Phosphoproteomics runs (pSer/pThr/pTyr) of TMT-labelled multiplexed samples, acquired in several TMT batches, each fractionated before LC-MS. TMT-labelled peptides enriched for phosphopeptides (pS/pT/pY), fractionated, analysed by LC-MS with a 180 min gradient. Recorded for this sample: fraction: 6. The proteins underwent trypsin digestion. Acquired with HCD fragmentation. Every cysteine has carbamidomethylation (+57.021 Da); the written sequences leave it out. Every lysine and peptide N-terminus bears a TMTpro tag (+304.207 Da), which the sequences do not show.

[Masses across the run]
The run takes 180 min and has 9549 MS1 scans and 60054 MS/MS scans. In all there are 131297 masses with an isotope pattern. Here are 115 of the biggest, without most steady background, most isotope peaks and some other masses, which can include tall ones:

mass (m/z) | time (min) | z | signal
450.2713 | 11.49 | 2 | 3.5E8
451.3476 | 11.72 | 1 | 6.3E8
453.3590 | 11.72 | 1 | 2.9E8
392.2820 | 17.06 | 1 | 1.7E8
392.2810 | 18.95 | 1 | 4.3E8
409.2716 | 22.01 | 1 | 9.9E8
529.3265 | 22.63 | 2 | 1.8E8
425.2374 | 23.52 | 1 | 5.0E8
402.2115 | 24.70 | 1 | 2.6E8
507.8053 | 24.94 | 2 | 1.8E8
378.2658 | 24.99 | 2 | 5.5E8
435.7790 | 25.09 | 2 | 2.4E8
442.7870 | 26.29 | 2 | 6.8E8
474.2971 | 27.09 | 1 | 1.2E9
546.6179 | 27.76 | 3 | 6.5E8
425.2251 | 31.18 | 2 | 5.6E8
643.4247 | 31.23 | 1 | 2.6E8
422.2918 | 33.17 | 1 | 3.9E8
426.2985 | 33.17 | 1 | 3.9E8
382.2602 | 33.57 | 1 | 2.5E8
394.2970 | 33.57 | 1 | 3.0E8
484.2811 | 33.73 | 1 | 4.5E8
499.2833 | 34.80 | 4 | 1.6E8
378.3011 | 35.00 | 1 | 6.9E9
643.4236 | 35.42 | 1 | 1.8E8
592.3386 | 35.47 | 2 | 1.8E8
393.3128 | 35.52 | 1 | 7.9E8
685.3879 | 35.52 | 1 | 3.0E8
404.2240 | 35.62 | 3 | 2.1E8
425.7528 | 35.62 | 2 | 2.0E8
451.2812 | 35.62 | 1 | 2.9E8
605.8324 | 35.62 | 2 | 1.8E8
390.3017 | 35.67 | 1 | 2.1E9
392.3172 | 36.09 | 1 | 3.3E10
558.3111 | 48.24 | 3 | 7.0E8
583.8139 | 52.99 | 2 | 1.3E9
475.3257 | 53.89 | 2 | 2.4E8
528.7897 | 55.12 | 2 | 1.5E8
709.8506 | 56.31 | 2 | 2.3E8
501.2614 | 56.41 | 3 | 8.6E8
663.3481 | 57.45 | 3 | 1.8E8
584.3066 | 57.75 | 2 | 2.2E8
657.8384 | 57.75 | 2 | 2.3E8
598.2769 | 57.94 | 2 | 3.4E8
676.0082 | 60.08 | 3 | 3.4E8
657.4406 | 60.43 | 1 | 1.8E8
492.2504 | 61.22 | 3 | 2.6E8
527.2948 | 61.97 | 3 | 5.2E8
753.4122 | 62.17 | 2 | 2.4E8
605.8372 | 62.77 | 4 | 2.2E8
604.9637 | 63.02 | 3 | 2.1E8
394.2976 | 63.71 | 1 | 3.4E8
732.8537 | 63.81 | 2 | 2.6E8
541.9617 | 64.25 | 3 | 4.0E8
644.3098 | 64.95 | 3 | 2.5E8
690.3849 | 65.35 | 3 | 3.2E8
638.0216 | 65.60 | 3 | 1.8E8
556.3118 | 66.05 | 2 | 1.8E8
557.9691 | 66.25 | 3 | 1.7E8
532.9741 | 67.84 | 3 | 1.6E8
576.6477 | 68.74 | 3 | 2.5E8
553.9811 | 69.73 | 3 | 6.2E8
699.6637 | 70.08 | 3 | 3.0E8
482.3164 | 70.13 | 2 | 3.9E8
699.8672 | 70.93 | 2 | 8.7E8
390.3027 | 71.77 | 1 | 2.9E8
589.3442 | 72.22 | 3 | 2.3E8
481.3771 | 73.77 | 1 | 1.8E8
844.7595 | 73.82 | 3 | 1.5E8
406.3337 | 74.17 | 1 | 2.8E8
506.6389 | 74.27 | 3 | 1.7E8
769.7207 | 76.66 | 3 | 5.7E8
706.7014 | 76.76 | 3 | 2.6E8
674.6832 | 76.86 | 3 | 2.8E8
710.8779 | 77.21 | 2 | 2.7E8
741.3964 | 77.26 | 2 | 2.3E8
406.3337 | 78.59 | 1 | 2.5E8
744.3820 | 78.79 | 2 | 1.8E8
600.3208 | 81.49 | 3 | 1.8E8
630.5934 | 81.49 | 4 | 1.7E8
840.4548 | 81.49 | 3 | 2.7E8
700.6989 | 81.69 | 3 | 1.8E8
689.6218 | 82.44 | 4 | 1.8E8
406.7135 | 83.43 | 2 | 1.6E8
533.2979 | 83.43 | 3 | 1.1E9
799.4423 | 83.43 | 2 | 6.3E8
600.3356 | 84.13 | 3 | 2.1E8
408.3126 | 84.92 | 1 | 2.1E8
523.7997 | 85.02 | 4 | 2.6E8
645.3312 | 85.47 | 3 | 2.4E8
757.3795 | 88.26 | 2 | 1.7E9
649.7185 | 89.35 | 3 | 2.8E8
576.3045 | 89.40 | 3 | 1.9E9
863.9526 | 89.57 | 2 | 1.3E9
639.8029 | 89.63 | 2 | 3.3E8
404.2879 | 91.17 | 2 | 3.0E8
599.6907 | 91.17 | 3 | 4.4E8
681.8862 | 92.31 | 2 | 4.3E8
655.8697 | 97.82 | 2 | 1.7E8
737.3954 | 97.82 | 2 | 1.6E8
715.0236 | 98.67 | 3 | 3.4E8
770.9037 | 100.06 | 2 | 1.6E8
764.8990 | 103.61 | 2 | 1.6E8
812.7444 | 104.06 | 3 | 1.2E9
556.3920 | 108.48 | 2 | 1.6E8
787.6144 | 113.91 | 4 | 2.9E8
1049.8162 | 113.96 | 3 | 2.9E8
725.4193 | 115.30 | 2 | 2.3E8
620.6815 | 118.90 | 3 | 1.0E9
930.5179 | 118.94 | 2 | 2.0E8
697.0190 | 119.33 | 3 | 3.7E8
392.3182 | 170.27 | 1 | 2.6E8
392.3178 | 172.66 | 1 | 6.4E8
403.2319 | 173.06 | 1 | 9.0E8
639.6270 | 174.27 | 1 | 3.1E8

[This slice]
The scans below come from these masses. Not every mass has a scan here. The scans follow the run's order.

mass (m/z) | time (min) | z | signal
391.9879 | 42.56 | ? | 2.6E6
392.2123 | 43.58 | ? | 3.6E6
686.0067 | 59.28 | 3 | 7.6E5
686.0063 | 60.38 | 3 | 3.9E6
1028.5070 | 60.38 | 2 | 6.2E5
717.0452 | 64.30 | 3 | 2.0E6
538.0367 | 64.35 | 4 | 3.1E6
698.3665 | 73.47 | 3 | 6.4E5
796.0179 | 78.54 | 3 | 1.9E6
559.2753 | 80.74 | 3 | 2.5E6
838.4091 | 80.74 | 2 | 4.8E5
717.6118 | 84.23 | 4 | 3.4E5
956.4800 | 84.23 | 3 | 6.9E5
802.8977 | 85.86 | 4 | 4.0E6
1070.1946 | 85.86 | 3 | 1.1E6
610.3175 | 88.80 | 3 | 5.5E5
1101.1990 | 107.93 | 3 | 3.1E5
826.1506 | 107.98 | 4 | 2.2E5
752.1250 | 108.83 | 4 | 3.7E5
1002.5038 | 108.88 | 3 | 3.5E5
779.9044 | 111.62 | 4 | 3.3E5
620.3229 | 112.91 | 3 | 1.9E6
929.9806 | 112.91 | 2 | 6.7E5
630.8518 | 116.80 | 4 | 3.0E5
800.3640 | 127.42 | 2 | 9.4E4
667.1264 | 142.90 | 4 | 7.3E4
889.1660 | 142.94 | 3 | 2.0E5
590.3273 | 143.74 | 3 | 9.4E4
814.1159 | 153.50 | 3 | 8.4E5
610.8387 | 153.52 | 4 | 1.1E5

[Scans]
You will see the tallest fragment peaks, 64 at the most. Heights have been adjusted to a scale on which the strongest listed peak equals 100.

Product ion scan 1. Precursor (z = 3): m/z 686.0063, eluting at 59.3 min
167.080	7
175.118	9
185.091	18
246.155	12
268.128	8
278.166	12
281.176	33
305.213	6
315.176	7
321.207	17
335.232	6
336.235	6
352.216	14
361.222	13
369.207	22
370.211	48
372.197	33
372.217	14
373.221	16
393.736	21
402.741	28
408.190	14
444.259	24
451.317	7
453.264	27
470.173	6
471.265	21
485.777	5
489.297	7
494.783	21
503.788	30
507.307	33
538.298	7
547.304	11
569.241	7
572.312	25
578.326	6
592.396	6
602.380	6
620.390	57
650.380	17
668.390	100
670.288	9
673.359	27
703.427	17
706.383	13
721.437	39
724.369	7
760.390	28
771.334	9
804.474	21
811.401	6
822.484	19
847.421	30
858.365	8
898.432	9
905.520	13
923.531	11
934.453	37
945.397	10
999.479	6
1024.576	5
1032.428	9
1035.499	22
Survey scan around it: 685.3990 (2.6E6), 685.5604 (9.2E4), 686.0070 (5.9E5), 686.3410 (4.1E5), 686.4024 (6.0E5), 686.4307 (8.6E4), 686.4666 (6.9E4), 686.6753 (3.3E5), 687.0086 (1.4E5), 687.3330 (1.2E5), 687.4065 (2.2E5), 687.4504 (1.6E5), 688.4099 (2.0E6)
Proposed peptide: TTITTTTSSSTTVGS(ph)AR
ID confidence: 98%
Other candidates: none found
Marked peaks: y1 at 175.118, y2 at 246.155, intact tag at 305.213, y3-98 at 315.176, y4-98 at 372.197, y4 at 470.173, y5-98 at 471.265, b2-18 at 489.297, b2 at 507.307, y5 at 569.241, y6-98 at 572.312, a3 at 592.396, b3-18 at 602.380, b3 at 620.390, y6 at 670.288, y7-98 at 673.359, b4-18 at 703.427, b4 at 721.437, y8-98 at 760.390, y7 at 771.334, b5-18 at 804.474, b5 at 822.484, y9-98 at 847.421, y8 at 858.365, b6-18 at 905.520, b6 at 923.531, y10-98 at 934.453, y9 at 945.397, b7 at 1024.576, y10 at 1032.428, y11-98 at 1035.499

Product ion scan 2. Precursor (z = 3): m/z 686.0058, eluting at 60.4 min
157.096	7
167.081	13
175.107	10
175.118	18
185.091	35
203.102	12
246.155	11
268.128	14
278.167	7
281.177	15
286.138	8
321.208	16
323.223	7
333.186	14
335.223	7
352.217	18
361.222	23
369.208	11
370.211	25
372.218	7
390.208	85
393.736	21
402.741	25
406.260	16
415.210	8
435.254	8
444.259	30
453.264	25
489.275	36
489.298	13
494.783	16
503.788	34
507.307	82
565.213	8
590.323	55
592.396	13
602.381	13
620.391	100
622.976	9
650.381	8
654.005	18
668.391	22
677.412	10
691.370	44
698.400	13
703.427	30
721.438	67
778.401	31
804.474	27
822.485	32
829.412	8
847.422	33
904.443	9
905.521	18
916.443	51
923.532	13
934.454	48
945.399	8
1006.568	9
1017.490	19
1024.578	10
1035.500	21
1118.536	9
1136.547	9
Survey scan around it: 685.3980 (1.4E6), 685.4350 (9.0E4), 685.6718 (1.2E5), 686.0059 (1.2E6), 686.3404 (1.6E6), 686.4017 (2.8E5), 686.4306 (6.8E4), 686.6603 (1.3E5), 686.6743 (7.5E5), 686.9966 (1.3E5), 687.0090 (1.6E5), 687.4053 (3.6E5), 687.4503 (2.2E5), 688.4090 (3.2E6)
Same precursor as scan 1. A modification may sit on another residue here, which would move the fragments between the two sites. The peaks in common include that scan's b3, b4, b5, b6, b7, y1, y2 and y9.
Proposed peptide: TTITTTTSS(ph)STTVGSAR
ID confidence: 95%
Other candidates: none found
Marked peaks: int VG at 157.096, int TT-28 at 175.107, y1 at 175.118, int TT-18 at 185.091, int TT at 203.102, y2 at 246.155, y3 at 333.186, y4 at 390.208, b1 at 406.260, y5 at 489.275, b2-18 at 489.298, b2 at 507.307, y6 at 590.323, a3 at 592.396, b3-18 at 602.381, b3 at 620.391, y7 at 691.370, b4-18 at 703.427, b4 at 721.438, y8 at 778.401, b5-18 at 804.474, b5 at 822.485, y9-98 at 847.422, b6-18 at 905.521, b6 at 923.532, y10-98 at 934.454, y9 at 945.399, b7-18 at 1006.568, b7 at 1024.578, y11-98 at 1035.500, y12-98 at 1136.547

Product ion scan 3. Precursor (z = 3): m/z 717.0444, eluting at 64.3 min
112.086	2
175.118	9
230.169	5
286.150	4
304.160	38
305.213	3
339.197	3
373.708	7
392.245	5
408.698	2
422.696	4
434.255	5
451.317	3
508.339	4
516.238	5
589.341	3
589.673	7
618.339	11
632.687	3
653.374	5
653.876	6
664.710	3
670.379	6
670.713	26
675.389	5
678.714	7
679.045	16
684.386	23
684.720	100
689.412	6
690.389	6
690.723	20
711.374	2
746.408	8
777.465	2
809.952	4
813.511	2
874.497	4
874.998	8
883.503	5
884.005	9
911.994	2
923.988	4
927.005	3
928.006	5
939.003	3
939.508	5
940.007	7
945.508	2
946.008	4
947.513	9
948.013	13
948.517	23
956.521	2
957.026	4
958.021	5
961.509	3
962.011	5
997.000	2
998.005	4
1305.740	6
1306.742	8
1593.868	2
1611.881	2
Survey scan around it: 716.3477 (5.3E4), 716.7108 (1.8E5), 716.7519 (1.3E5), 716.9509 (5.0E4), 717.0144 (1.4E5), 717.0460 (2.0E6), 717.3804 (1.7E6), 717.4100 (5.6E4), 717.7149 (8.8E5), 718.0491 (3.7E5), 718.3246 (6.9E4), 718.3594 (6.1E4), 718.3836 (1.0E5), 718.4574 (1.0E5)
Proposed peptide: ESRS(ph)PFLKPDER
ID confidence: 95%
Other candidates: none found
Marked peaks: immonium R-17 at 112.086, y1 at 175.118, y2-18 at 286.150, y2 at 304.160, intact tag at 305.213, b3^2+ at 339.197, b4-98^2+ at 373.708, b4^2+ at 422.696, b1 at 434.255, y4 at 516.238, y8^2+ at 653.374, y8^2+ isotope at 653.876, precursor-98^3+ at 684.386, precursor-17^3+ at 711.374, b4-98 at 746.408, b10-98^2+ at 874.497, b10-98^2+ isotope at 874.998, y8 at 1305.740, y8 isotope at 1306.742

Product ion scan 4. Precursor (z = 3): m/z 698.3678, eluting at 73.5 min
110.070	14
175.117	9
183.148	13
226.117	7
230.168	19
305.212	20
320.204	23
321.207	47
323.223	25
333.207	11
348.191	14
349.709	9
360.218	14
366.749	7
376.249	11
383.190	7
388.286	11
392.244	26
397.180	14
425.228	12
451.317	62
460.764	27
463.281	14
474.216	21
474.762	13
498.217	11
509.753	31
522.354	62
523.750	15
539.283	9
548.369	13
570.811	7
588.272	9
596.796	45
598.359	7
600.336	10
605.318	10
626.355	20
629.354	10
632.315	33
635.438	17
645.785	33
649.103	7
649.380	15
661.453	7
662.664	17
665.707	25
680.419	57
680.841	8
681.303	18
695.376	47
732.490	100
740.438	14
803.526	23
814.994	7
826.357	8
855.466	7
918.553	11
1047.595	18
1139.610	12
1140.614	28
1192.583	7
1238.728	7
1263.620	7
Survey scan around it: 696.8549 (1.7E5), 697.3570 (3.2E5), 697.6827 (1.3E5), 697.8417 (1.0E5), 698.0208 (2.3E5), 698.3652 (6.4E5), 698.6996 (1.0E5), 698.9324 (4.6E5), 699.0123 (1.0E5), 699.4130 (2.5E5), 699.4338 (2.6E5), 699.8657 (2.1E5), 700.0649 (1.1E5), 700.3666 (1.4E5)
Proposed peptide: SPHS(ph)PGVEDAPIAK
ID confidence: 99%
Other candidates: none found
Marked peaks: immonium H at 110.070, intact tag at 305.212, b4-98^2+ at 348.191, y4^2+ at 366.749, int PGVE at 383.190, b1 at 392.244, b4^2+ at 397.180, b6-98^2+ at 425.228, y1 at 451.317, b6^2+ at 474.216, b7-98^2+ at 474.762, int PGVED at 498.217, y2 at 522.354, b7^2+ at 523.750, b8-98^2+ at 539.283, b8^2+ at 588.272, b9-98^2+ at 596.796, a3 at 598.359, b3 at 626.355, b10-98^2+ at 632.315, y3 at 635.438, b9^2+ at 645.785, precursor-98^3+ at 665.707, b11-98^2+ at 680.841, b10^2+ at 681.303, b4-98 at 695.376, y4 at 732.490, y5 at 803.526, y6 at 918.553, y7 at 1047.595, b9-98 at 1192.583, b10-98 at 1263.620

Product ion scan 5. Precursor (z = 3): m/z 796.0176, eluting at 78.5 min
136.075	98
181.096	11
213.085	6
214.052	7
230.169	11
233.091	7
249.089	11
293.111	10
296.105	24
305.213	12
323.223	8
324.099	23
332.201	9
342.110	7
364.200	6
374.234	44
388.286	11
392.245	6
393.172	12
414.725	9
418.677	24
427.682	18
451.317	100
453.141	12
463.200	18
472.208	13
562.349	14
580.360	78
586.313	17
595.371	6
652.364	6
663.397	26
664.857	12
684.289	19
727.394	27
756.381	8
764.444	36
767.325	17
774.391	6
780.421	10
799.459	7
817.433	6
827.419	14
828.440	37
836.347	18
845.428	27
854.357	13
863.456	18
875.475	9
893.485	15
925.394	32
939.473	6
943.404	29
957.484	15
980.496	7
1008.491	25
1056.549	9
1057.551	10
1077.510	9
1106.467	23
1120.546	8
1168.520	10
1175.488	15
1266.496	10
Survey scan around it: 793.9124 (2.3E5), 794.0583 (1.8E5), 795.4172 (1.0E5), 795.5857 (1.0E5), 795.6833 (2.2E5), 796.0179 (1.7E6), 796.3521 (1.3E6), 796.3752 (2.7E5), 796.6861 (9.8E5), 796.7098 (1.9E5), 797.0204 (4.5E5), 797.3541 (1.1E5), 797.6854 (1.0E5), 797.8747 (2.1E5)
Proposed peptide: S(ph)PDTSAYCYETM(ox)EK
ID confidence: 98%
Other candidates: none found
Marked peaks: immonium Y at 136.075, int PD at 213.085, int TM(ox) at 249.089, int YE at 293.111, int YC-28 at 296.105, intact tag at 305.213, int YC at 324.099, y3-64^2+ at 332.201, y3^2+ at 364.200, y4^2+ at 414.725, y1 at 451.317, int CYE at 453.141, b1 at 472.208, y2-18 at 562.349, y2 at 580.360, b3-98 at 586.313, y3-64 at 663.397, b3 at 684.289, y3 at 727.394, y4-64 at 764.444, b4-18 at 767.325, b5-98 at 774.391, y4 at 828.440, b6-98 at 845.428, b5-18 at 854.357, y5-64 at 893.485, b6-18 at 925.394, y5-18 at 939.473, b6 at 943.404, y5 at 957.484, b7-98 at 1008.491, y6-64 at 1056.549, y6-64 isotope at 1057.551, b7 at 1106.467, y6 at 1120.546, b8-98 at 1168.520, b8 at 1266.496

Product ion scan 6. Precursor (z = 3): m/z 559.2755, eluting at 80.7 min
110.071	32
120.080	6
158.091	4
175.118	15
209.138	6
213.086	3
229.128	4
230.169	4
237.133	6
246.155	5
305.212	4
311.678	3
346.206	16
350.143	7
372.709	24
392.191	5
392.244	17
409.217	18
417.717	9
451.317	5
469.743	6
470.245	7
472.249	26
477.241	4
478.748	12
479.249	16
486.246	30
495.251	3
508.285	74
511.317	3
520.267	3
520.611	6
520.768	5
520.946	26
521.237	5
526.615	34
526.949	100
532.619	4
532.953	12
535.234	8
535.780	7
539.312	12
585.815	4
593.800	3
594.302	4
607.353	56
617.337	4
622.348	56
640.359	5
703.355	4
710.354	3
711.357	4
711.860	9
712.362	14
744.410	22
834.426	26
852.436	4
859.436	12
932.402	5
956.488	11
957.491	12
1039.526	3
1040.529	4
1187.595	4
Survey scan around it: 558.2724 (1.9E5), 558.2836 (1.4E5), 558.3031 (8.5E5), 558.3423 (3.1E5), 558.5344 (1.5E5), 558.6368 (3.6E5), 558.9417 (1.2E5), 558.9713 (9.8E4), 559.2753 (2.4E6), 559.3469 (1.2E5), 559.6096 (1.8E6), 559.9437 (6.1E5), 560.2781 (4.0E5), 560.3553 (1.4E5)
Proposed peptide: SFT(ph)PDHVVYAR
ID confidence: 99%
Other candidates: none found
Marked peaks: immonium H at 110.071, immonium F at 120.080, y1-17 at 158.091, y1 at 175.118, int HV-28 at 209.138, int PD at 213.086, y2-17 at 229.128, int HV at 237.133, y2 at 246.155, intact tag at 305.212, int PDH at 350.143, y6^2+ at 372.709, y3-17 at 392.191, b1 at 392.244, y3 at 409.217, y8-18^2+ at 469.743, y8^2+ at 478.748, b6-98^2+ at 486.246, y4 at 508.285, a2 at 511.317, y9-98^2+ at 520.267, precursor-98^3+ at 526.615, b6^2+ at 535.234, b7-98^2+ at 535.780, b2 at 539.312, y10-98^2+ at 593.800, y10-98^2+ isotope at 594.302, y5 at 607.353, b3-98 at 622.348, y6 at 744.410, b5-98 at 834.426, y7 at 859.436, b5 at 932.402, y8 at 956.488, y8 isotope at 957.491, y9-98 at 1039.526, y9-98 isotope at 1040.529

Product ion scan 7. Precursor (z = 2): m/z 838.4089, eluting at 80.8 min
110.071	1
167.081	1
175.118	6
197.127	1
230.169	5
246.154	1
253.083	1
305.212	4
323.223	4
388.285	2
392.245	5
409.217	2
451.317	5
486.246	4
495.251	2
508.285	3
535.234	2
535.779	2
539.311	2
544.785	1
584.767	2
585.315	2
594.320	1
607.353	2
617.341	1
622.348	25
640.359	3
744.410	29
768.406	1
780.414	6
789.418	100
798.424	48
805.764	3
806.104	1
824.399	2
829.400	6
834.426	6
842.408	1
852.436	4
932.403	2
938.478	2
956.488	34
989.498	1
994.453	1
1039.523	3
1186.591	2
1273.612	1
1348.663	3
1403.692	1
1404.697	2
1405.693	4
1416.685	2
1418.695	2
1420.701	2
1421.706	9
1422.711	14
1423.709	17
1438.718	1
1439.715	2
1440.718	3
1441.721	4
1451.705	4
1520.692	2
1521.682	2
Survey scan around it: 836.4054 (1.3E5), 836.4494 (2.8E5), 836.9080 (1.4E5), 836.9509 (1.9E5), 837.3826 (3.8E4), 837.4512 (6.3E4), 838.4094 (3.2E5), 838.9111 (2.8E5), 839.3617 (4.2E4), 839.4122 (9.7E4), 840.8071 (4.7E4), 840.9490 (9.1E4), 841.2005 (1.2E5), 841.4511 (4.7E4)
Same neutral mass as scan 6, in a different charge state and at about the same time. Recurring here: that scan's b6^2+, y1, y2, y3, y4, y5, y6 and y8.
Proposed peptide: SFT(ph)PDHVVYAR
ID confidence: 99%
Other candidates: none found
Marked peaks: immonium H at 110.071, y1 at 175.118, y2 at 246.154, intact tag at 305.212, b1 at 392.245, y3 at 409.217, b6-98^2+ at 486.246, y4 at 508.285, b6^2+ at 535.234, b7-98^2+ at 535.779, b2 at 539.311, b7^2+ at 584.767, b8-98^2+ at 585.315, y5 at 607.353, b3-98 at 622.348, y6 at 744.410, precursor-98^2+ at 789.418, precursor-18^2+ at 829.400, b5-98 at 834.426, y7-17 at 842.408, b5 at 932.403, y8-18 at 938.478, y8 at 956.488, y9-98 at 1039.523, y10-98 at 1186.591

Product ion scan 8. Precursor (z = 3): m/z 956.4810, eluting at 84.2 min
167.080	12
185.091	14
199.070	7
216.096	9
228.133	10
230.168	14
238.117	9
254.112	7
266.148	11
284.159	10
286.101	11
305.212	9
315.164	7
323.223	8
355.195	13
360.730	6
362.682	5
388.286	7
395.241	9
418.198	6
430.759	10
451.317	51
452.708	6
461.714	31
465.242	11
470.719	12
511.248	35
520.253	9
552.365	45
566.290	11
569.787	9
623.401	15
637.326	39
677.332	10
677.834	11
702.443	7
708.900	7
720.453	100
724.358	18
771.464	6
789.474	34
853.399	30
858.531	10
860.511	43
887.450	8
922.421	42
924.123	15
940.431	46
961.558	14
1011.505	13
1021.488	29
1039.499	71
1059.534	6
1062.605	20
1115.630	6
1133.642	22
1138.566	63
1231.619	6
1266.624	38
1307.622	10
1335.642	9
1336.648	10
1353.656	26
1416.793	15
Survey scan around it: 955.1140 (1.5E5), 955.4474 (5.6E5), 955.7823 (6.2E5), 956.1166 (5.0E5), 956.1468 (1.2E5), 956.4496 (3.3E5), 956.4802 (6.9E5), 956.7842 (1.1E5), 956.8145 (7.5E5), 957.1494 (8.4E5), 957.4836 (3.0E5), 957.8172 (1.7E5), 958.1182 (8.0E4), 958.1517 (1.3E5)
Proposed peptide: CTASESVVQSPSVATTAS(ph)PATK
ID confidence: 99%
Other candidates: none found
Marked peaks: int SP-18 at 167.080, int SP at 185.091, int QS at 216.096, int VQ at 228.133, int PSV-18 at 266.148, int PSV at 284.159, intact tag at 305.212, int VQS at 315.164, int PSVA at 355.195, y4^2+ at 360.730, y5-98^2+ at 395.241, y6-98^2+ at 430.759, y1 at 451.317, b1 at 465.242, y2 at 552.365, b2 at 566.290, y3 at 623.401, b3 at 637.326, y4-18 at 702.443, y12-98^2+ at 708.900, y4 at 720.453, b4 at 724.358, y5-98 at 789.474, b5 at 853.399, y6-98 at 860.511, y5 at 887.450, b6-18 at 922.421, b6 at 940.431, y7-98 at 961.558, a7 at 1011.505, b7-18 at 1021.488, b7 at 1039.499, y7 at 1059.534, y8-98 at 1062.605, y9-98 at 1133.642, b8 at 1138.566, y9 at 1231.619, b9 at 1266.624, b10-18 at 1335.642, b10-18 isotope at 1336.648, b10 at 1353.656, y12-98 at 1416.793

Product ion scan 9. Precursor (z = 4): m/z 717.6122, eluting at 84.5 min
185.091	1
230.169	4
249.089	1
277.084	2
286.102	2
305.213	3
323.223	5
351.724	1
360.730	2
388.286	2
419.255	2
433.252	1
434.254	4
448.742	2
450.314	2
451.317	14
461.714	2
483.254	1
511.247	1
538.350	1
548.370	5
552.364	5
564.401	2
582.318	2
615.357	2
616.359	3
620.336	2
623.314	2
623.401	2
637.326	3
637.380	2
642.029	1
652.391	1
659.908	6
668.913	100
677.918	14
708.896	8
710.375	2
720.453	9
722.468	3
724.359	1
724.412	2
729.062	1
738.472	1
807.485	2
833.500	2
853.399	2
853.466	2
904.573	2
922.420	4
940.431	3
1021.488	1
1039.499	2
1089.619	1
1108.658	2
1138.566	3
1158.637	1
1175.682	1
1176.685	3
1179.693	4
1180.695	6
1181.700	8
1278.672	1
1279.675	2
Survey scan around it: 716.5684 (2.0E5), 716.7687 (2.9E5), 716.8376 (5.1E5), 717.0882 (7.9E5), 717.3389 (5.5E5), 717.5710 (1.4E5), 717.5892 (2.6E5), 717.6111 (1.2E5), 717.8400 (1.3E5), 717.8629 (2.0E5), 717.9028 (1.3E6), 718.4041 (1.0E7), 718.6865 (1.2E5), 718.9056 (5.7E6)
Proposed peptide: CTASESVVQS(ph)PSVATTASPATK
ID confidence: 30%
Other candidates: CTASESVVQSPS(ph)VATTASPATK, 30%; CTASESVVQSPSVAT(ph)TASPATK, 20%; CTASESVVQSPSVATT(ph)ASPATK, 15%
The doubt is over which residue is modified.
Marked peaks, taking the likeliest candidate: intact tag at 305.213, y4-18^2+ at 351.724, y4^2+ at 360.730, y1 at 451.317, y2 at 552.364, y3 at 623.401, b3 at 637.326, y12-18^2+ at 708.896, y4 at 720.453, b4 at 724.359, y5 at 807.485, b5 at 853.399, b6-18 at 922.420, b6 at 940.431, b7-18 at 1021.488, b7 at 1039.499, b8 at 1138.566

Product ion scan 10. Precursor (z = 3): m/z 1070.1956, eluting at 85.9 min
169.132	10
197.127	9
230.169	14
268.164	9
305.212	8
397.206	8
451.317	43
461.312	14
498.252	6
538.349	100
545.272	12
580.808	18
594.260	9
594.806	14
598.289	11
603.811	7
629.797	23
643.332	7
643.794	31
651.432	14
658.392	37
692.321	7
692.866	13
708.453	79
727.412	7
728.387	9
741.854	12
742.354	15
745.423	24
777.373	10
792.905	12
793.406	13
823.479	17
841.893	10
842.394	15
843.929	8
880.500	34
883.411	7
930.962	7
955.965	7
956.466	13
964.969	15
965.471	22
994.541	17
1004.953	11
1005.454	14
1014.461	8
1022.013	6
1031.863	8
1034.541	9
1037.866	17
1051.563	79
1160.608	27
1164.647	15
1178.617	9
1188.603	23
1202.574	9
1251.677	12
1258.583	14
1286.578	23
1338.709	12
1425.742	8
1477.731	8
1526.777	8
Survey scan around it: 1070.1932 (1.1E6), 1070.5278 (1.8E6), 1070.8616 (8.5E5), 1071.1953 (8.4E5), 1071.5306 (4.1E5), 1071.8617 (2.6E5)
Proposed peptide: RQSS(ph)PSCVPVAETSSSIGNGDGISK
ID confidence: 60%
Other candidates: RQS(ph)SPSCVPVAETSSSIGNGDGISK, 25%; RQSSPS(ph)CVPVAETSSSIGNGDGISK, 15%
The doubt is over which residue is modified.
Marked peaks, taking the likeliest candidate: int VP-28 at 169.132, int VP at 197.127, int PVA at 268.164, intact tag at 305.212, int PVAE at 397.206, y1 at 451.317, b1 at 461.312, int PVAET at 498.252, y2 at 538.349, b7-98^2+ at 545.272, b7^2+ at 594.260, b8-98^2+ at 594.806, b9-98^2+ at 643.332, b8^2+ at 643.794, y3 at 651.432, b3-18 at 658.392, b9^2+ at 692.321, b10-98^2+ at 692.866, y4 at 708.453, b11-98^2+ at 728.387, b10^2+ at 741.854, b10^2+ isotope at 742.354, b4-98 at 745.423, b11^2+ at 777.373, b12-98^2+ at 792.905, b12-98^2+ isotope at 793.406, y5 at 823.479, b12^2+ at 841.893, b12^2+ isotope at 842.394, y6 at 880.500, b13-18^2+ at 883.411, y7 at 994.541, y8-17 at 1034.541, y8 at 1051.563, y9 at 1164.647, b8-98 at 1188.603, y10 at 1251.677, y22-17^2+ at 1258.583, b8 at 1286.578, y11 at 1338.709, y12 at 1425.742, y13 at 1526.777

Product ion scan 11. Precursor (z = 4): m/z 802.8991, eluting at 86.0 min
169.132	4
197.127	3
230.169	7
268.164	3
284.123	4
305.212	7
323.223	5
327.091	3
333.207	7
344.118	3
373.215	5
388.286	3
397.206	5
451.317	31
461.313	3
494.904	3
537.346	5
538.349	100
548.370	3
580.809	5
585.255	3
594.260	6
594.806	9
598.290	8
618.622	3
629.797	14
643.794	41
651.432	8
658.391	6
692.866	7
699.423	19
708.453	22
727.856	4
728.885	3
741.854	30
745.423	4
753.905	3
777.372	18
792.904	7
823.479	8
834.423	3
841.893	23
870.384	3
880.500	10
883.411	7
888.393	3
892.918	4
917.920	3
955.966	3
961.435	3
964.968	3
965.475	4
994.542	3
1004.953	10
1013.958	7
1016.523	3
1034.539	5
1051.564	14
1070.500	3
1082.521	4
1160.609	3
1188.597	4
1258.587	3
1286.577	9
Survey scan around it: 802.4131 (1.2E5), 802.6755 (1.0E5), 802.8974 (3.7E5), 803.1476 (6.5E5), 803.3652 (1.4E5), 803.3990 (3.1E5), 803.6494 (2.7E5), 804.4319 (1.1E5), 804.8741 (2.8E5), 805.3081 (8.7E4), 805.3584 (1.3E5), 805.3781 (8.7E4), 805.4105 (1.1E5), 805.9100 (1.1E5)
Proposed peptide: RQSS(ph)PSCVPVAETSSSIGNGDGISK
ID confidence: 70%
Other candidates: RQS(ph)SPSCVPVAETSSSIGNGDGISK, 25%
The doubt is over which residue is modified.
Marked peaks, taking the likeliest candidate: int VP-28 at 169.132, int VP at 197.127, int PVA at 268.164, intact tag at 305.212, int GNGD at 344.118, b4-98^2+ at 373.215, int PVAE at 397.206, y1 at 451.317, b1 at 461.313, y2 at 538.349, b7-18^2+ at 585.255, b7^2+ at 594.260, b8-98^2+ at 594.806, b8^2+ at 643.794, y3 at 651.432, b3-18 at 658.391, b10-98^2+ at 692.866, y4 at 708.453, b10^2+ at 741.854, b4-98 at 745.423, b11^2+ at 777.372, b12-98^2+ at 792.904, y5 at 823.479, b12^2+ at 841.893, y6 at 880.500, b13-18^2+ at 883.411, y7 at 994.542, b16-18^2+ at 1013.958, y8-17 at 1034.539, y8 at 1051.564, b17-18^2+ at 1070.500, b8-98 at 1188.597, a8 at 1258.587, b8 at 1286.577

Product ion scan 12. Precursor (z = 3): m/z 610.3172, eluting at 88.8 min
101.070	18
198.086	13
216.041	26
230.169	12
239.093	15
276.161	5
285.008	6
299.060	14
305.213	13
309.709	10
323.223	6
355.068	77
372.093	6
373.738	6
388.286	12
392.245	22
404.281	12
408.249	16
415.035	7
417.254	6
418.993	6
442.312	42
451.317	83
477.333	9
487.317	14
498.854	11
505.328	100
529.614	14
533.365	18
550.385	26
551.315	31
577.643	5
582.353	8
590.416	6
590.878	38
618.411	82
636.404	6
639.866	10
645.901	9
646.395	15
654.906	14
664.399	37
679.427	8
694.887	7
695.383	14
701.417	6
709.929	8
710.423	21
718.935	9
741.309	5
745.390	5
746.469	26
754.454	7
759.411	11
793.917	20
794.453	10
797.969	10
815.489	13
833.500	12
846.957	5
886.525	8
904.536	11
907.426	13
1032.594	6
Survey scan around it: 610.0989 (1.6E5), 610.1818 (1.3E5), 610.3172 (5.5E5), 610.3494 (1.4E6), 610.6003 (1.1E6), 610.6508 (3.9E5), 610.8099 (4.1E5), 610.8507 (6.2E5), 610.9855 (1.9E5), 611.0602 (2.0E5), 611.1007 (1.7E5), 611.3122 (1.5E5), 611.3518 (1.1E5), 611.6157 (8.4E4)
Proposed peptide: VM(ox)IY(ph)QDEVK
ID confidence: 99%
Other candidates: none found
Marked peaks: immonium Q at 101.070, immonium Y(ph) at 216.041, intact tag at 305.213, b1 at 404.281, y1 at 451.317, b2-64 at 487.317, y2 at 550.385, b2 at 551.315, a3 at 636.404, b3 at 664.399, y3 at 679.427, y4 at 794.453, b4 at 907.426

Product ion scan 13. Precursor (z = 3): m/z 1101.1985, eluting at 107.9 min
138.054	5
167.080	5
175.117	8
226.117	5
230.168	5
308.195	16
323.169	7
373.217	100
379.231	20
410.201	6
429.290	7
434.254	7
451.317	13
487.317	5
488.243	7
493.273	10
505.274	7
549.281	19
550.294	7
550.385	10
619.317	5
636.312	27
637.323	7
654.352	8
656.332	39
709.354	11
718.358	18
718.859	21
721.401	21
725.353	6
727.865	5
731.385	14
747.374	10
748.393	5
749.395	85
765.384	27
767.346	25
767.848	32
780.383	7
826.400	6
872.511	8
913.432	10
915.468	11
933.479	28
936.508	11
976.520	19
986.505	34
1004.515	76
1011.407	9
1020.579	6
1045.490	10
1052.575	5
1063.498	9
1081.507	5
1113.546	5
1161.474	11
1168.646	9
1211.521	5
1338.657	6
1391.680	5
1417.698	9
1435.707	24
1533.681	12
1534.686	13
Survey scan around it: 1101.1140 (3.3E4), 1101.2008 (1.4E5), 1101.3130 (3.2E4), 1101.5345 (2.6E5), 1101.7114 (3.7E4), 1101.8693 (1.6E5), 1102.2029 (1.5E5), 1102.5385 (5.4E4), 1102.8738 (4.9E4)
Proposed peptide: EDSLPSAPPLANGSQPPQSLSTS(ph)PADPTR
ID confidence: 98%
Other candidates: none found
Marked peaks: y1 at 175.117, int QP at 226.117, int PPL at 308.195, int QPP at 323.169, y3 at 373.217, int APPL at 379.231, int SQPP at 410.201, b1 at 434.254, y4 at 488.243, int PPLAN at 493.273, b2 at 549.281, int PPLANG at 550.294, b3 at 636.312, y6 at 656.332, y14-98^2+ at 718.358, y14-98^2+ isotope at 718.859, a4 at 721.401, y7-98 at 725.353, b4-18 at 731.385, b4 at 749.395, y14^2+ at 767.346, y14^2+ isotope at 767.848, y8-98 at 826.400, y9-98 at 913.432, b6-18 at 915.468, b6 at 933.479, a7 at 976.520, b7-18 at 986.505, b7 at 1004.515, y9 at 1011.407, y11-98 at 1113.546, y11 at 1211.521, y13-98 at 1338.657, y14-98 at 1435.707, y14 at 1533.681, y14 isotope at 1534.686

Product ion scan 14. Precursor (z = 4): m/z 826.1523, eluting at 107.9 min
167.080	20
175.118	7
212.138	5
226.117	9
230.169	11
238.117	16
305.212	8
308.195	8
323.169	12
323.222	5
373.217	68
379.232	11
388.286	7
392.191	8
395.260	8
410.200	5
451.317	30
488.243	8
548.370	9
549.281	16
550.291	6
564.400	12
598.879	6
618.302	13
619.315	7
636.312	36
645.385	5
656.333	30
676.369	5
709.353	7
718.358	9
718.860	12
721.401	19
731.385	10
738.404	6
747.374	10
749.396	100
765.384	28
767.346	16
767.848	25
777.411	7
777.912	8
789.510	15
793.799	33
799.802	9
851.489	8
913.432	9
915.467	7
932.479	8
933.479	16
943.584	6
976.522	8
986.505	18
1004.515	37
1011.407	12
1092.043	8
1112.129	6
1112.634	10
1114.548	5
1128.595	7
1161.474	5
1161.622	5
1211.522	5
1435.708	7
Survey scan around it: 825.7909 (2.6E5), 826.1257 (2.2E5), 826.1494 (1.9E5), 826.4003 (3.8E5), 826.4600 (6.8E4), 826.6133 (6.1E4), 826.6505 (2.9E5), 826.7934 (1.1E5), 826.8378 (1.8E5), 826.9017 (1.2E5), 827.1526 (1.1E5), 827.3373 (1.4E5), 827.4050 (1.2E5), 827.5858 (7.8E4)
The same neutral mass as scan 13, at another charge and at about the same time. Shared peaks include that scan's b7, y1, y3, y4, y6, y9, y11 and y14^2+.
Proposed peptide: EDSLPSAPPLANGSQPPQSLSTS(ph)PADPTR
ID confidence: 65%
Other candidates: EDSLPSAPPLANGSQPPQSLS(ph)TSPADPTR, 20%; EDSLPSAPPLANGSQPPQSLST(ph)SPADPTR, 5%
The doubt is over which residue is modified.
Marked peaks, taking the likeliest candidate: y1 at 175.118, int QP at 226.117, intact tag at 305.212, int PPL at 308.195, int QPP at 323.169, y3 at 373.217, int APPL at 379.232, int SQPP at 410.200, y4 at 488.243, b2 at 549.281, b3-18 at 618.302, b3 at 636.312, y6 at 656.333, y14-98^2+ at 718.358, y14-98^2+ isotope at 718.860, a4 at 721.401, b4-18 at 731.385, b4 at 749.396, y14^2+ at 767.346, y14^2+ isotope at 767.848, y9-98 at 913.432, b6-18 at 915.467, b6 at 933.479, a7 at 976.522, b7-18 at 986.505, b7 at 1004.515, y9 at 1011.407, y11 at 1211.522, y14-98 at 1435.708

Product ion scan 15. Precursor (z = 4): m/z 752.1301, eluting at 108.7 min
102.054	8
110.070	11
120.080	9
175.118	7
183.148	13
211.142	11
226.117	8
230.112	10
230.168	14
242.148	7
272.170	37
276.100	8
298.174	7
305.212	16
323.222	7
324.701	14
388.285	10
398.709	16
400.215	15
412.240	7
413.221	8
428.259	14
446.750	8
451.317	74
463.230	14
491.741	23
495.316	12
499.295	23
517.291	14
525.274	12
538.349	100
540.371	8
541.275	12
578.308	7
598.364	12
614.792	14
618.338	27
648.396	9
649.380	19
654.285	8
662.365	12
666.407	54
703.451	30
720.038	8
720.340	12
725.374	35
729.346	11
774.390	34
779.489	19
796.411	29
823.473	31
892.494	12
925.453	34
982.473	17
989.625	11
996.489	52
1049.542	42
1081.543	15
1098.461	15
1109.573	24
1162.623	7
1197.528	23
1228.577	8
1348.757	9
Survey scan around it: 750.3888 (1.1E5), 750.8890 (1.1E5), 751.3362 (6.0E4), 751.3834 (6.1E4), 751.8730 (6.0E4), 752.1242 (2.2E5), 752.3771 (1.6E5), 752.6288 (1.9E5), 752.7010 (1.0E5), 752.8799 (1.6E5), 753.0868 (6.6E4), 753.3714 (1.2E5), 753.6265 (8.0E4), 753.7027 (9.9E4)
Proposed peptide: PDTSS(ph)PEVM(ox)QTQVESPLLQSK
ID confidence: 75%
Other candidates: PDTS(ph)SPEVM(ox)QTQVESPLLQSK, 20%
The doubt is over which residue is modified.
Marked peaks, taking the likeliest candidate: immonium E at 102.054, int SPL at 298.174, intact tag at 305.212, y3-18^2+ at 324.701, y1 at 451.317, y6^2+ at 495.316, b2 at 517.291, y2 at 538.349, b3 at 618.338, y3-18 at 648.396, y3-17 at 649.380, y3 at 666.407, b5-98 at 774.390, y4 at 779.489, y6 at 989.625, b7 at 1098.461, b8 at 1197.528

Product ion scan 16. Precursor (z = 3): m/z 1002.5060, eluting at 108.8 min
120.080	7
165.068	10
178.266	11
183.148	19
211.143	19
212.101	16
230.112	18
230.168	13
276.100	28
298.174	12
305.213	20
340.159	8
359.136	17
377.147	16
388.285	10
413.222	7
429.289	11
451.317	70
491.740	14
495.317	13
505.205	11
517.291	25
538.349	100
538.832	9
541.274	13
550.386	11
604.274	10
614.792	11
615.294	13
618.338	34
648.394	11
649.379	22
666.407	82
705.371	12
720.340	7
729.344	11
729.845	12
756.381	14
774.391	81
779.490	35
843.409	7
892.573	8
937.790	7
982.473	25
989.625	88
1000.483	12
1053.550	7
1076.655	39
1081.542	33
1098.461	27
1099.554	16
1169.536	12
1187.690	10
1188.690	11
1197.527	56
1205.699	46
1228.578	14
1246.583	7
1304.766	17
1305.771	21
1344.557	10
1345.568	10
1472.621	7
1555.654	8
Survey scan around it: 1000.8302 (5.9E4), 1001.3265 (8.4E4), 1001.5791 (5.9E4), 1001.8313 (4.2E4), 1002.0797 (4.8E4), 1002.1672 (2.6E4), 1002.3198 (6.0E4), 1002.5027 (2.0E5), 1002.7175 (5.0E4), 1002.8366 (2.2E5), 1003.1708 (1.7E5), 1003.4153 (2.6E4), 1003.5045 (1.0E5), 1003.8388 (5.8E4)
Proposed peptide: PDTSS(ph)PEVM(ox)QTQVESPLLQSK
ID confidence: 98%
Other candidates: none found
Marked peaks: int PL-28 at 183.148, int PL at 211.143, int QT-18 at 212.101, int QT at 230.112, int M(ox)Q at 276.100, int SPL at 298.174, intact tag at 305.213, int M(ox)QT-18 at 359.136, int M(ox)QT at 377.147, y1 at 451.317, y6^2+ at 495.317, int M(ox)QTQ at 505.205, b2 at 517.291, y2 at 538.349, y7^2+ at 538.832, b3 at 618.338, y3-18 at 648.394, y3-17 at 649.379, y3 at 666.407, b4 at 705.371, b5-98 at 774.391, y4 at 779.490, y5 at 892.573, y6 at 989.625, b7-98 at 1000.483, y7 at 1076.655, b7 at 1098.461, b8-98 at 1099.554, a8 at 1169.536, y8-18 at 1187.690, y8-18 isotope at 1188.690, b8 at 1197.527, y8 at 1205.699, b9-98 at 1246.583, y9 at 1304.766, y9 isotope at 1305.771, b9 at 1344.557, b9 isotope at 1345.568, b10 at 1472.621, b11-18 at 1555.654

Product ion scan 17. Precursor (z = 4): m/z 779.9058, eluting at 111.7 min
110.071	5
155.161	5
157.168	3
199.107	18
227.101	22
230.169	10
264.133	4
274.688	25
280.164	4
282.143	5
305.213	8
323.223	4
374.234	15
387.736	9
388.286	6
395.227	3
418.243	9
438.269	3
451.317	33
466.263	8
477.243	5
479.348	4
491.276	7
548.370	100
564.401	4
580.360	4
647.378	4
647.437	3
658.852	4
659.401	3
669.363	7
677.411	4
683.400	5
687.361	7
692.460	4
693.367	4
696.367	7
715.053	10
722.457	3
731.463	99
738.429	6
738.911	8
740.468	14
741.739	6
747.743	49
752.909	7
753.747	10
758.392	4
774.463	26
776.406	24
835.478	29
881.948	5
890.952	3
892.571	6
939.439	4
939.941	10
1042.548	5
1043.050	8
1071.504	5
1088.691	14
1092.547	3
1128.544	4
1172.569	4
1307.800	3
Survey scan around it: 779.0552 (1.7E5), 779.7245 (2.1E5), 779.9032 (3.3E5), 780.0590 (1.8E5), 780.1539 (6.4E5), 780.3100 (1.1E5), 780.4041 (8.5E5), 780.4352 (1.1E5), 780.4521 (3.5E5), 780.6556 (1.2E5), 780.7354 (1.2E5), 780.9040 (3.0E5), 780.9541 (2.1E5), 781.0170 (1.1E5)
Proposed peptide: ADTTT(ph)PTTIDPIHEPPSLAPEPK
ID confidence: 65%
Other candidates: ADTTTPT(ph)TIDPIHEPPSLAPEPK, 5%; ADTTTPTT(ph)IDPIHEPPSLAPEPK, 5%; ADTTTPTTIDPIHEPPS(ph)LAPEPK, 5%
The doubt is over which residue is modified.
Marked peaks, taking the likeliest candidate: immonium H at 110.071, int PPS-18 at 264.133, y2^2+ at 274.688, int PPS at 282.143, intact tag at 305.213, y4^2+ at 387.736, int PPSL at 395.227, y1 at 451.317, int PPSLA at 466.263, int PIHE at 477.243, b2 at 491.276, y2 at 548.370, y3-18 at 659.401, y3 at 677.411, b4 at 693.367, y4 at 774.463, b5-98 at 776.406, b14^2+ at 939.439

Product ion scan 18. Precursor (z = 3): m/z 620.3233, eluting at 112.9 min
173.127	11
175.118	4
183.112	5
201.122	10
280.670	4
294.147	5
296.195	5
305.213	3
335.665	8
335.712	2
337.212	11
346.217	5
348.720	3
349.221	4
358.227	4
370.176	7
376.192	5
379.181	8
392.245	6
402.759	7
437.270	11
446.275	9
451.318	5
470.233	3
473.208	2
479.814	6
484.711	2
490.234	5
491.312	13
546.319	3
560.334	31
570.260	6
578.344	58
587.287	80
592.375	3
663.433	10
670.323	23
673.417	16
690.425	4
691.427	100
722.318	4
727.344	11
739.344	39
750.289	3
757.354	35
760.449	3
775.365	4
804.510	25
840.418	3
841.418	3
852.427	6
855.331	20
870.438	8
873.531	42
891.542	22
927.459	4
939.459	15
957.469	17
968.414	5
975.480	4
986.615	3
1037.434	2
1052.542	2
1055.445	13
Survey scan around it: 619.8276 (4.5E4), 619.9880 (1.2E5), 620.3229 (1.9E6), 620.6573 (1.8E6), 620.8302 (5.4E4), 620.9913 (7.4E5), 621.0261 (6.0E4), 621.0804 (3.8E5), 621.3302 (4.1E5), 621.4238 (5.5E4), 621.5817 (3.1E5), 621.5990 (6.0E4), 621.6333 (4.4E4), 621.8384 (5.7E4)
Proposed peptide: SVSLLSLST(ph)PNSNR
ID confidence: 99%
Other candidates: none found
Marked peaks: int SL-28 at 173.127, y1 at 175.118, int SL-18 at 183.112, int SL at 201.122, y5^2+ at 294.147, intact tag at 305.213, y6-98^2+ at 335.665, y3 at 376.192, y7-98^2+ at 379.181, b1 at 392.245, y4-17 at 473.208, y8^2+ at 484.711, y4 at 490.234, b2 at 491.312, b3-18 at 560.334, y5-17 at 570.260, b3 at 578.344, y5 at 587.287, a4 at 663.433, y6-98 at 670.323, b4-18 at 673.417, b4 at 691.427, y6-18 at 750.289, y7-98 at 757.354, b5 at 804.510, y7 at 855.331, y8-98 at 870.438, b6-18 at 873.531, b6 at 891.542, y9-98 at 957.469, y8 at 968.414, b7-18 at 986.615, y9-18 at 1037.434, y9 at 1055.445

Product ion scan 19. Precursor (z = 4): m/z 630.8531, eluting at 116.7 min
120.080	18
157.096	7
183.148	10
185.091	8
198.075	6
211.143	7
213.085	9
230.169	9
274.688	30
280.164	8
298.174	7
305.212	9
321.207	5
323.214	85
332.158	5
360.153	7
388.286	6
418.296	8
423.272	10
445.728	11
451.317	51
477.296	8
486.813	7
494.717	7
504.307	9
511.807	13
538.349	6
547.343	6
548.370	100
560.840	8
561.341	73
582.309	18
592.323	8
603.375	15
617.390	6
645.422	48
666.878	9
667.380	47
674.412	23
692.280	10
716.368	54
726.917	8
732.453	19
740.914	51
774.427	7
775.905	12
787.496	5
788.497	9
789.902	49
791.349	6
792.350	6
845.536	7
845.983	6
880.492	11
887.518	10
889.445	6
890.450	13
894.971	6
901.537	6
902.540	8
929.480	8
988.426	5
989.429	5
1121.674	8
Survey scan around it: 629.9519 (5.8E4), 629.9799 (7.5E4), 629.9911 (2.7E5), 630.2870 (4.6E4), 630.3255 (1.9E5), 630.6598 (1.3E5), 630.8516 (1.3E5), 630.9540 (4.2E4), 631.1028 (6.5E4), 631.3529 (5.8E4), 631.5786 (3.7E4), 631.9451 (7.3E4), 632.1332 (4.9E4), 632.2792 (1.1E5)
Proposed peptide: SKES(ph)VPDFPLSPPK
ID confidence: 90%
Other candidates: S(ph)KESVPDFPLSPPK, 10%
The doubt is over which residue is modified.
Marked peaks, taking the likeliest candidate: immonium F at 120.080, int SP-28 at 157.096, int PL-28 at 183.148, int SP at 185.091, int PL at 211.143, int PD at 213.085, y2^2+ at 274.688, int PLS-18 at 280.164, int PLS at 298.174, intact tag at 305.212, y3^2+ at 323.214, int PDF at 360.153, y5^2+ at 423.272, y1 at 451.317, b3^2+ at 477.296, b4-98^2+ at 511.807, y2 at 548.370, b5-98^2+ at 561.341, y3 at 645.422, b7-98^2+ at 667.380, b7^2+ at 716.368, y4 at 732.453, b8-98^2+ at 740.914, b8^2+ at 789.902, y5 at 845.536, b10-98^2+ at 845.983, b10^2+ at 894.971, b11-18^2+ at 929.480, b5-98 at 1121.674

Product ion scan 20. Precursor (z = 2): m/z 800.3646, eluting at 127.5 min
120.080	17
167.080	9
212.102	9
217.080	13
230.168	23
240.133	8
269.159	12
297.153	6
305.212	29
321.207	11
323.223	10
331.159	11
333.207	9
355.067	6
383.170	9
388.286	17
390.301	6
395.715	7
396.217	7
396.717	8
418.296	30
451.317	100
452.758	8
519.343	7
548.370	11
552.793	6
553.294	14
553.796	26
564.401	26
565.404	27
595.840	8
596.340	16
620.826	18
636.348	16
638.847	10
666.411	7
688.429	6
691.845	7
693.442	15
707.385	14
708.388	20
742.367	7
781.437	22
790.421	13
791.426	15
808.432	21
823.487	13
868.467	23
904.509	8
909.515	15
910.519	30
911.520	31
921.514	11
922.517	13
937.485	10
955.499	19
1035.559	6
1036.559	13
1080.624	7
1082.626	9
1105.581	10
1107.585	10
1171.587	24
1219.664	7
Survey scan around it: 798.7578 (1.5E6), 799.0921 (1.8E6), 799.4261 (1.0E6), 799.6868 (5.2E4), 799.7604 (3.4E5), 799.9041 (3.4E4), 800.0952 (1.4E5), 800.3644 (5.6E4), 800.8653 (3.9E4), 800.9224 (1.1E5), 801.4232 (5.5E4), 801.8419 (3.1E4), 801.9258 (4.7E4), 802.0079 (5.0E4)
Proposed peptide: LTFDSSFS(ph)PNT
ID confidence: 99%
Other candidates: none found
Marked peaks: immonium F at 120.080, y2-17 at 217.080, intact tag at 305.212, y3 at 331.159, a1 at 390.301, b1 at 418.296, b2 at 519.343, b3 at 666.411, b4 at 781.437, b5 at 868.467, b6-18 at 937.485, b6 at 955.499, b8-98 at 1171.587

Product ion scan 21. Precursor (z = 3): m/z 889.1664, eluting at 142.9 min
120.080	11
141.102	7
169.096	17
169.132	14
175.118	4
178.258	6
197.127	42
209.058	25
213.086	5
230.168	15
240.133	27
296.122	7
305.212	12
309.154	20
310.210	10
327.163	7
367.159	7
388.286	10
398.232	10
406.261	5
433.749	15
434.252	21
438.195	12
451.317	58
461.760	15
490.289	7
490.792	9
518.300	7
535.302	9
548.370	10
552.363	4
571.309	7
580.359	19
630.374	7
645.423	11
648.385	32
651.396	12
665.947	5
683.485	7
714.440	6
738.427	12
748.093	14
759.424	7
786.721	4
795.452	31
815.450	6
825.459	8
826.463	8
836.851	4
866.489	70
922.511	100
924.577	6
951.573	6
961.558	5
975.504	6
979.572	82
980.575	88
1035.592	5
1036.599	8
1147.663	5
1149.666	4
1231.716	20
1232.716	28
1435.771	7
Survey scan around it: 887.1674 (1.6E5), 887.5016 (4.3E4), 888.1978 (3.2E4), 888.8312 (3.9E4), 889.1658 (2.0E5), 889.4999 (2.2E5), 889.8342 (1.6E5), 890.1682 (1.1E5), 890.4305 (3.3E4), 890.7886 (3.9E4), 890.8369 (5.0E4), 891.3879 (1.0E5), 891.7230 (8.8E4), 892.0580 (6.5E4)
Proposed peptide: ETLFALPAASEPVIPSSAEK
ID confidence: 99%
Other candidates: none found
Marked peaks: immonium F at 120.080, int PA-28 at 141.102, int PA at 169.096, int PV-28 at 169.132, int PV at 197.127, int PAA at 240.133, intact tag at 305.212, int PVI at 310.210, int PAAS at 327.163, a1 at 406.261, b1 at 434.252, y1 at 451.317, y6^2+ at 461.760, y7^2+ at 518.300, b2 at 535.302, y2 at 580.359, b3-18 at 630.374, b3 at 648.385, y3 at 651.396, y4 at 738.427, b4 at 795.452, y5 at 825.459, y5 isotope at 826.463, b5 at 866.489, y6 at 922.511, a6 at 951.573, b6-18 at 961.558, b6 at 979.572, b6 isotope at 980.575, y7 at 1035.592, b8 at 1147.663, y9 at 1231.716, y9 isotope at 1232.716

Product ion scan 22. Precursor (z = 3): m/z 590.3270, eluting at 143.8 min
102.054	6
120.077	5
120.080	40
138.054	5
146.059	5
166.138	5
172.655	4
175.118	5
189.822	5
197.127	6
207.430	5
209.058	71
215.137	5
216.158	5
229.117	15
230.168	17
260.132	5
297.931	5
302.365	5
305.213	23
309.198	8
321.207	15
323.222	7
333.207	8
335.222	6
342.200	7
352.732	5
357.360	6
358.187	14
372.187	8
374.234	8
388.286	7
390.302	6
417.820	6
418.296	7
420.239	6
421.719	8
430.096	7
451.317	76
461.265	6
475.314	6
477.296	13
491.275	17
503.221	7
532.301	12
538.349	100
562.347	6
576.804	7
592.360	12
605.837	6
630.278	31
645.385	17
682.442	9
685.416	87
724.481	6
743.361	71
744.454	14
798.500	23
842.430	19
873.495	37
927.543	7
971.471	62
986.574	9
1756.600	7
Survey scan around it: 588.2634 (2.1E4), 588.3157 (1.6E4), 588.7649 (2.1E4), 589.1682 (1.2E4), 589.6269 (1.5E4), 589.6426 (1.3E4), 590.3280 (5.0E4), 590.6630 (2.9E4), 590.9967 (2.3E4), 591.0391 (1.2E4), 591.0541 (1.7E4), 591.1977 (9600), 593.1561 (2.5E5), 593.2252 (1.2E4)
Proposed peptide: S(ph)SAIVEIFSK
ID confidence: 75%
Other candidates: SS(ph)AIVEIFSK, 25%
The doubt is over which residue is modified.
Marked peaks, taking the likeliest candidate: immonium E at 102.054, immonium F at 120.080, int VE at 229.117, intact tag at 305.213, int IVE at 342.200, y1 at 451.317, b2-98 at 461.265, b3-98 at 532.301, y2 at 538.349, b3 at 630.278, b4-98 at 645.385, y3 at 685.416, b4 at 743.361, b5-98 at 744.454, y4 at 798.500, b5 at 842.430, b6-98 at 873.495, y5 at 927.543, b6 at 971.471, b7-98 at 986.574

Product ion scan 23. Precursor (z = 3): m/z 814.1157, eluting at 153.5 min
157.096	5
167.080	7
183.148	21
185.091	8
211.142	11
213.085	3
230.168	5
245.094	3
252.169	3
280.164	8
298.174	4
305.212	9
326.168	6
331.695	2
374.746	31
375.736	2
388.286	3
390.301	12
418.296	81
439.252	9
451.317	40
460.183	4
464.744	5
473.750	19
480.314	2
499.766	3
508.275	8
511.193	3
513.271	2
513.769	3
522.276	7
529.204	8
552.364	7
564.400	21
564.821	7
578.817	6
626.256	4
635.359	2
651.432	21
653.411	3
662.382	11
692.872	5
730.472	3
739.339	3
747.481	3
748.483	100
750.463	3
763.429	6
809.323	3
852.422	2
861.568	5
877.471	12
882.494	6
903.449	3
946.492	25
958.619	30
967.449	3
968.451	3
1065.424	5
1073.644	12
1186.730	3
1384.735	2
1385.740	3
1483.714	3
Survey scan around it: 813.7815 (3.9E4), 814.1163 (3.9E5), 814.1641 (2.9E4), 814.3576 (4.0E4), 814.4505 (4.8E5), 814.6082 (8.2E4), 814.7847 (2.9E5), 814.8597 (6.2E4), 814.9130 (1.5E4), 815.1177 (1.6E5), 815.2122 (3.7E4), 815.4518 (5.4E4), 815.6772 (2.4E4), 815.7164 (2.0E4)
Proposed peptide: IPM(ox)TNS(ph)PLLDPLPSLK
ID confidence: 99%
Other candidates: none found
Marked peaks: int PS-28 at 157.096, int PS-18 at 167.080, int PL-28 at 183.148, int PS at 185.091, int PL at 211.142, int DP at 213.085, int PM(ox) at 245.094, int LPS-18 at 280.164, int LPS at 298.174, intact tag at 305.212, int LDP at 326.168, y4^2+ at 374.746, a1 at 390.301, b1 at 418.296, int PLLD at 439.252, y1 at 451.317, int PM(ox)TN at 460.183, y2 at 564.400, y3 at 651.432, b3 at 662.382, y4-18 at 730.472, y4 at 748.483, b4 at 763.429, y5 at 861.568, b5 at 877.471, b6-98 at 946.492, y6 at 958.619, y7 at 1073.644, y8 at 1186.730, b10-98 at 1384.735, b10-98 isotope at 1385.740

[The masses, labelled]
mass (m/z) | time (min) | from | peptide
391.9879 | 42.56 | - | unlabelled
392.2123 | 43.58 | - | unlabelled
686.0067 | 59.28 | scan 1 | TTITTTTSSSTTVGS(ph)AR
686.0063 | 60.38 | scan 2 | TTITTTTSS(ph)STTVGSAR
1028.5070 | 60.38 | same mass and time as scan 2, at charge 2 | TTITTTTSS(ph)STTVGSAR
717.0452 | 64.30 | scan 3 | ESRS(ph)PFLKPDER
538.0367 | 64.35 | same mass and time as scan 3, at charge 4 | ESRS(ph)PFLKPDER
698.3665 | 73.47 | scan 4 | SPHS(ph)PGVEDAPIAK
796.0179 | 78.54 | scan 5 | S(ph)PDTSAYCYETM(ox)EK
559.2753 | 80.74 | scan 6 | SFT(ph)PDHVVYAR
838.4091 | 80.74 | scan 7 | SFT(ph)PDHVVYAR
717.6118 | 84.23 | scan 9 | CTASESVVQS(ph)PSVATTASPATK (site uncertain)
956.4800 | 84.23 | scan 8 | CTASESVVQSPSVATTAS(ph)PATK
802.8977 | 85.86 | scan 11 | RQSS(ph)PSCVPVAETSSSIGNGDGISK (site uncertain)
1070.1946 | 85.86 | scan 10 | RQSS(ph)PSCVPVAETSSSIGNGDGISK (site uncertain)
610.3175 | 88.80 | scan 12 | VM(ox)IY(ph)QDEVK
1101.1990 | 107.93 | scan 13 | EDSLPSAPPLANGSQPPQSLSTS(ph)PADPTR
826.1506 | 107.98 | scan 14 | EDSLPSAPPLANGSQPPQSLSTS(ph)PADPTR (site uncertain)
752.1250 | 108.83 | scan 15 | PDTSS(ph)PEVM(ox)QTQVESPLLQSK (site uncertain)
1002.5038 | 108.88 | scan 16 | PDTSS(ph)PEVM(ox)QTQVESPLLQSK
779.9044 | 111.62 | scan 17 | ADTTT(ph)PTTIDPIHEPPSLAPEPK (site uncertain)
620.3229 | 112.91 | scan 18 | SVSLLSLST(ph)PNSNR
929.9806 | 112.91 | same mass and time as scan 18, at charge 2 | SVSLLSLST(ph)PNSNR
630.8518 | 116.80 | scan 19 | SKES(ph)VPDFPLSPPK (site uncertain)
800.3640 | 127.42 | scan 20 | LTFDSSFS(ph)PNT
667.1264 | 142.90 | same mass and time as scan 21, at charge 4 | ETLFALPAASEPVIPSSAEK
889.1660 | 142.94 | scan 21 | ETLFALPAASEPVIPSSAEK
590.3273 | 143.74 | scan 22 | S(ph)SAIVEIFSK (site uncertain)
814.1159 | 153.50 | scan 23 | IPM(ox)TNS(ph)PLLDPLPSLK
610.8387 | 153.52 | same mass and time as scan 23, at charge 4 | IPM(ox)TNS(ph)PLLDPLPSLK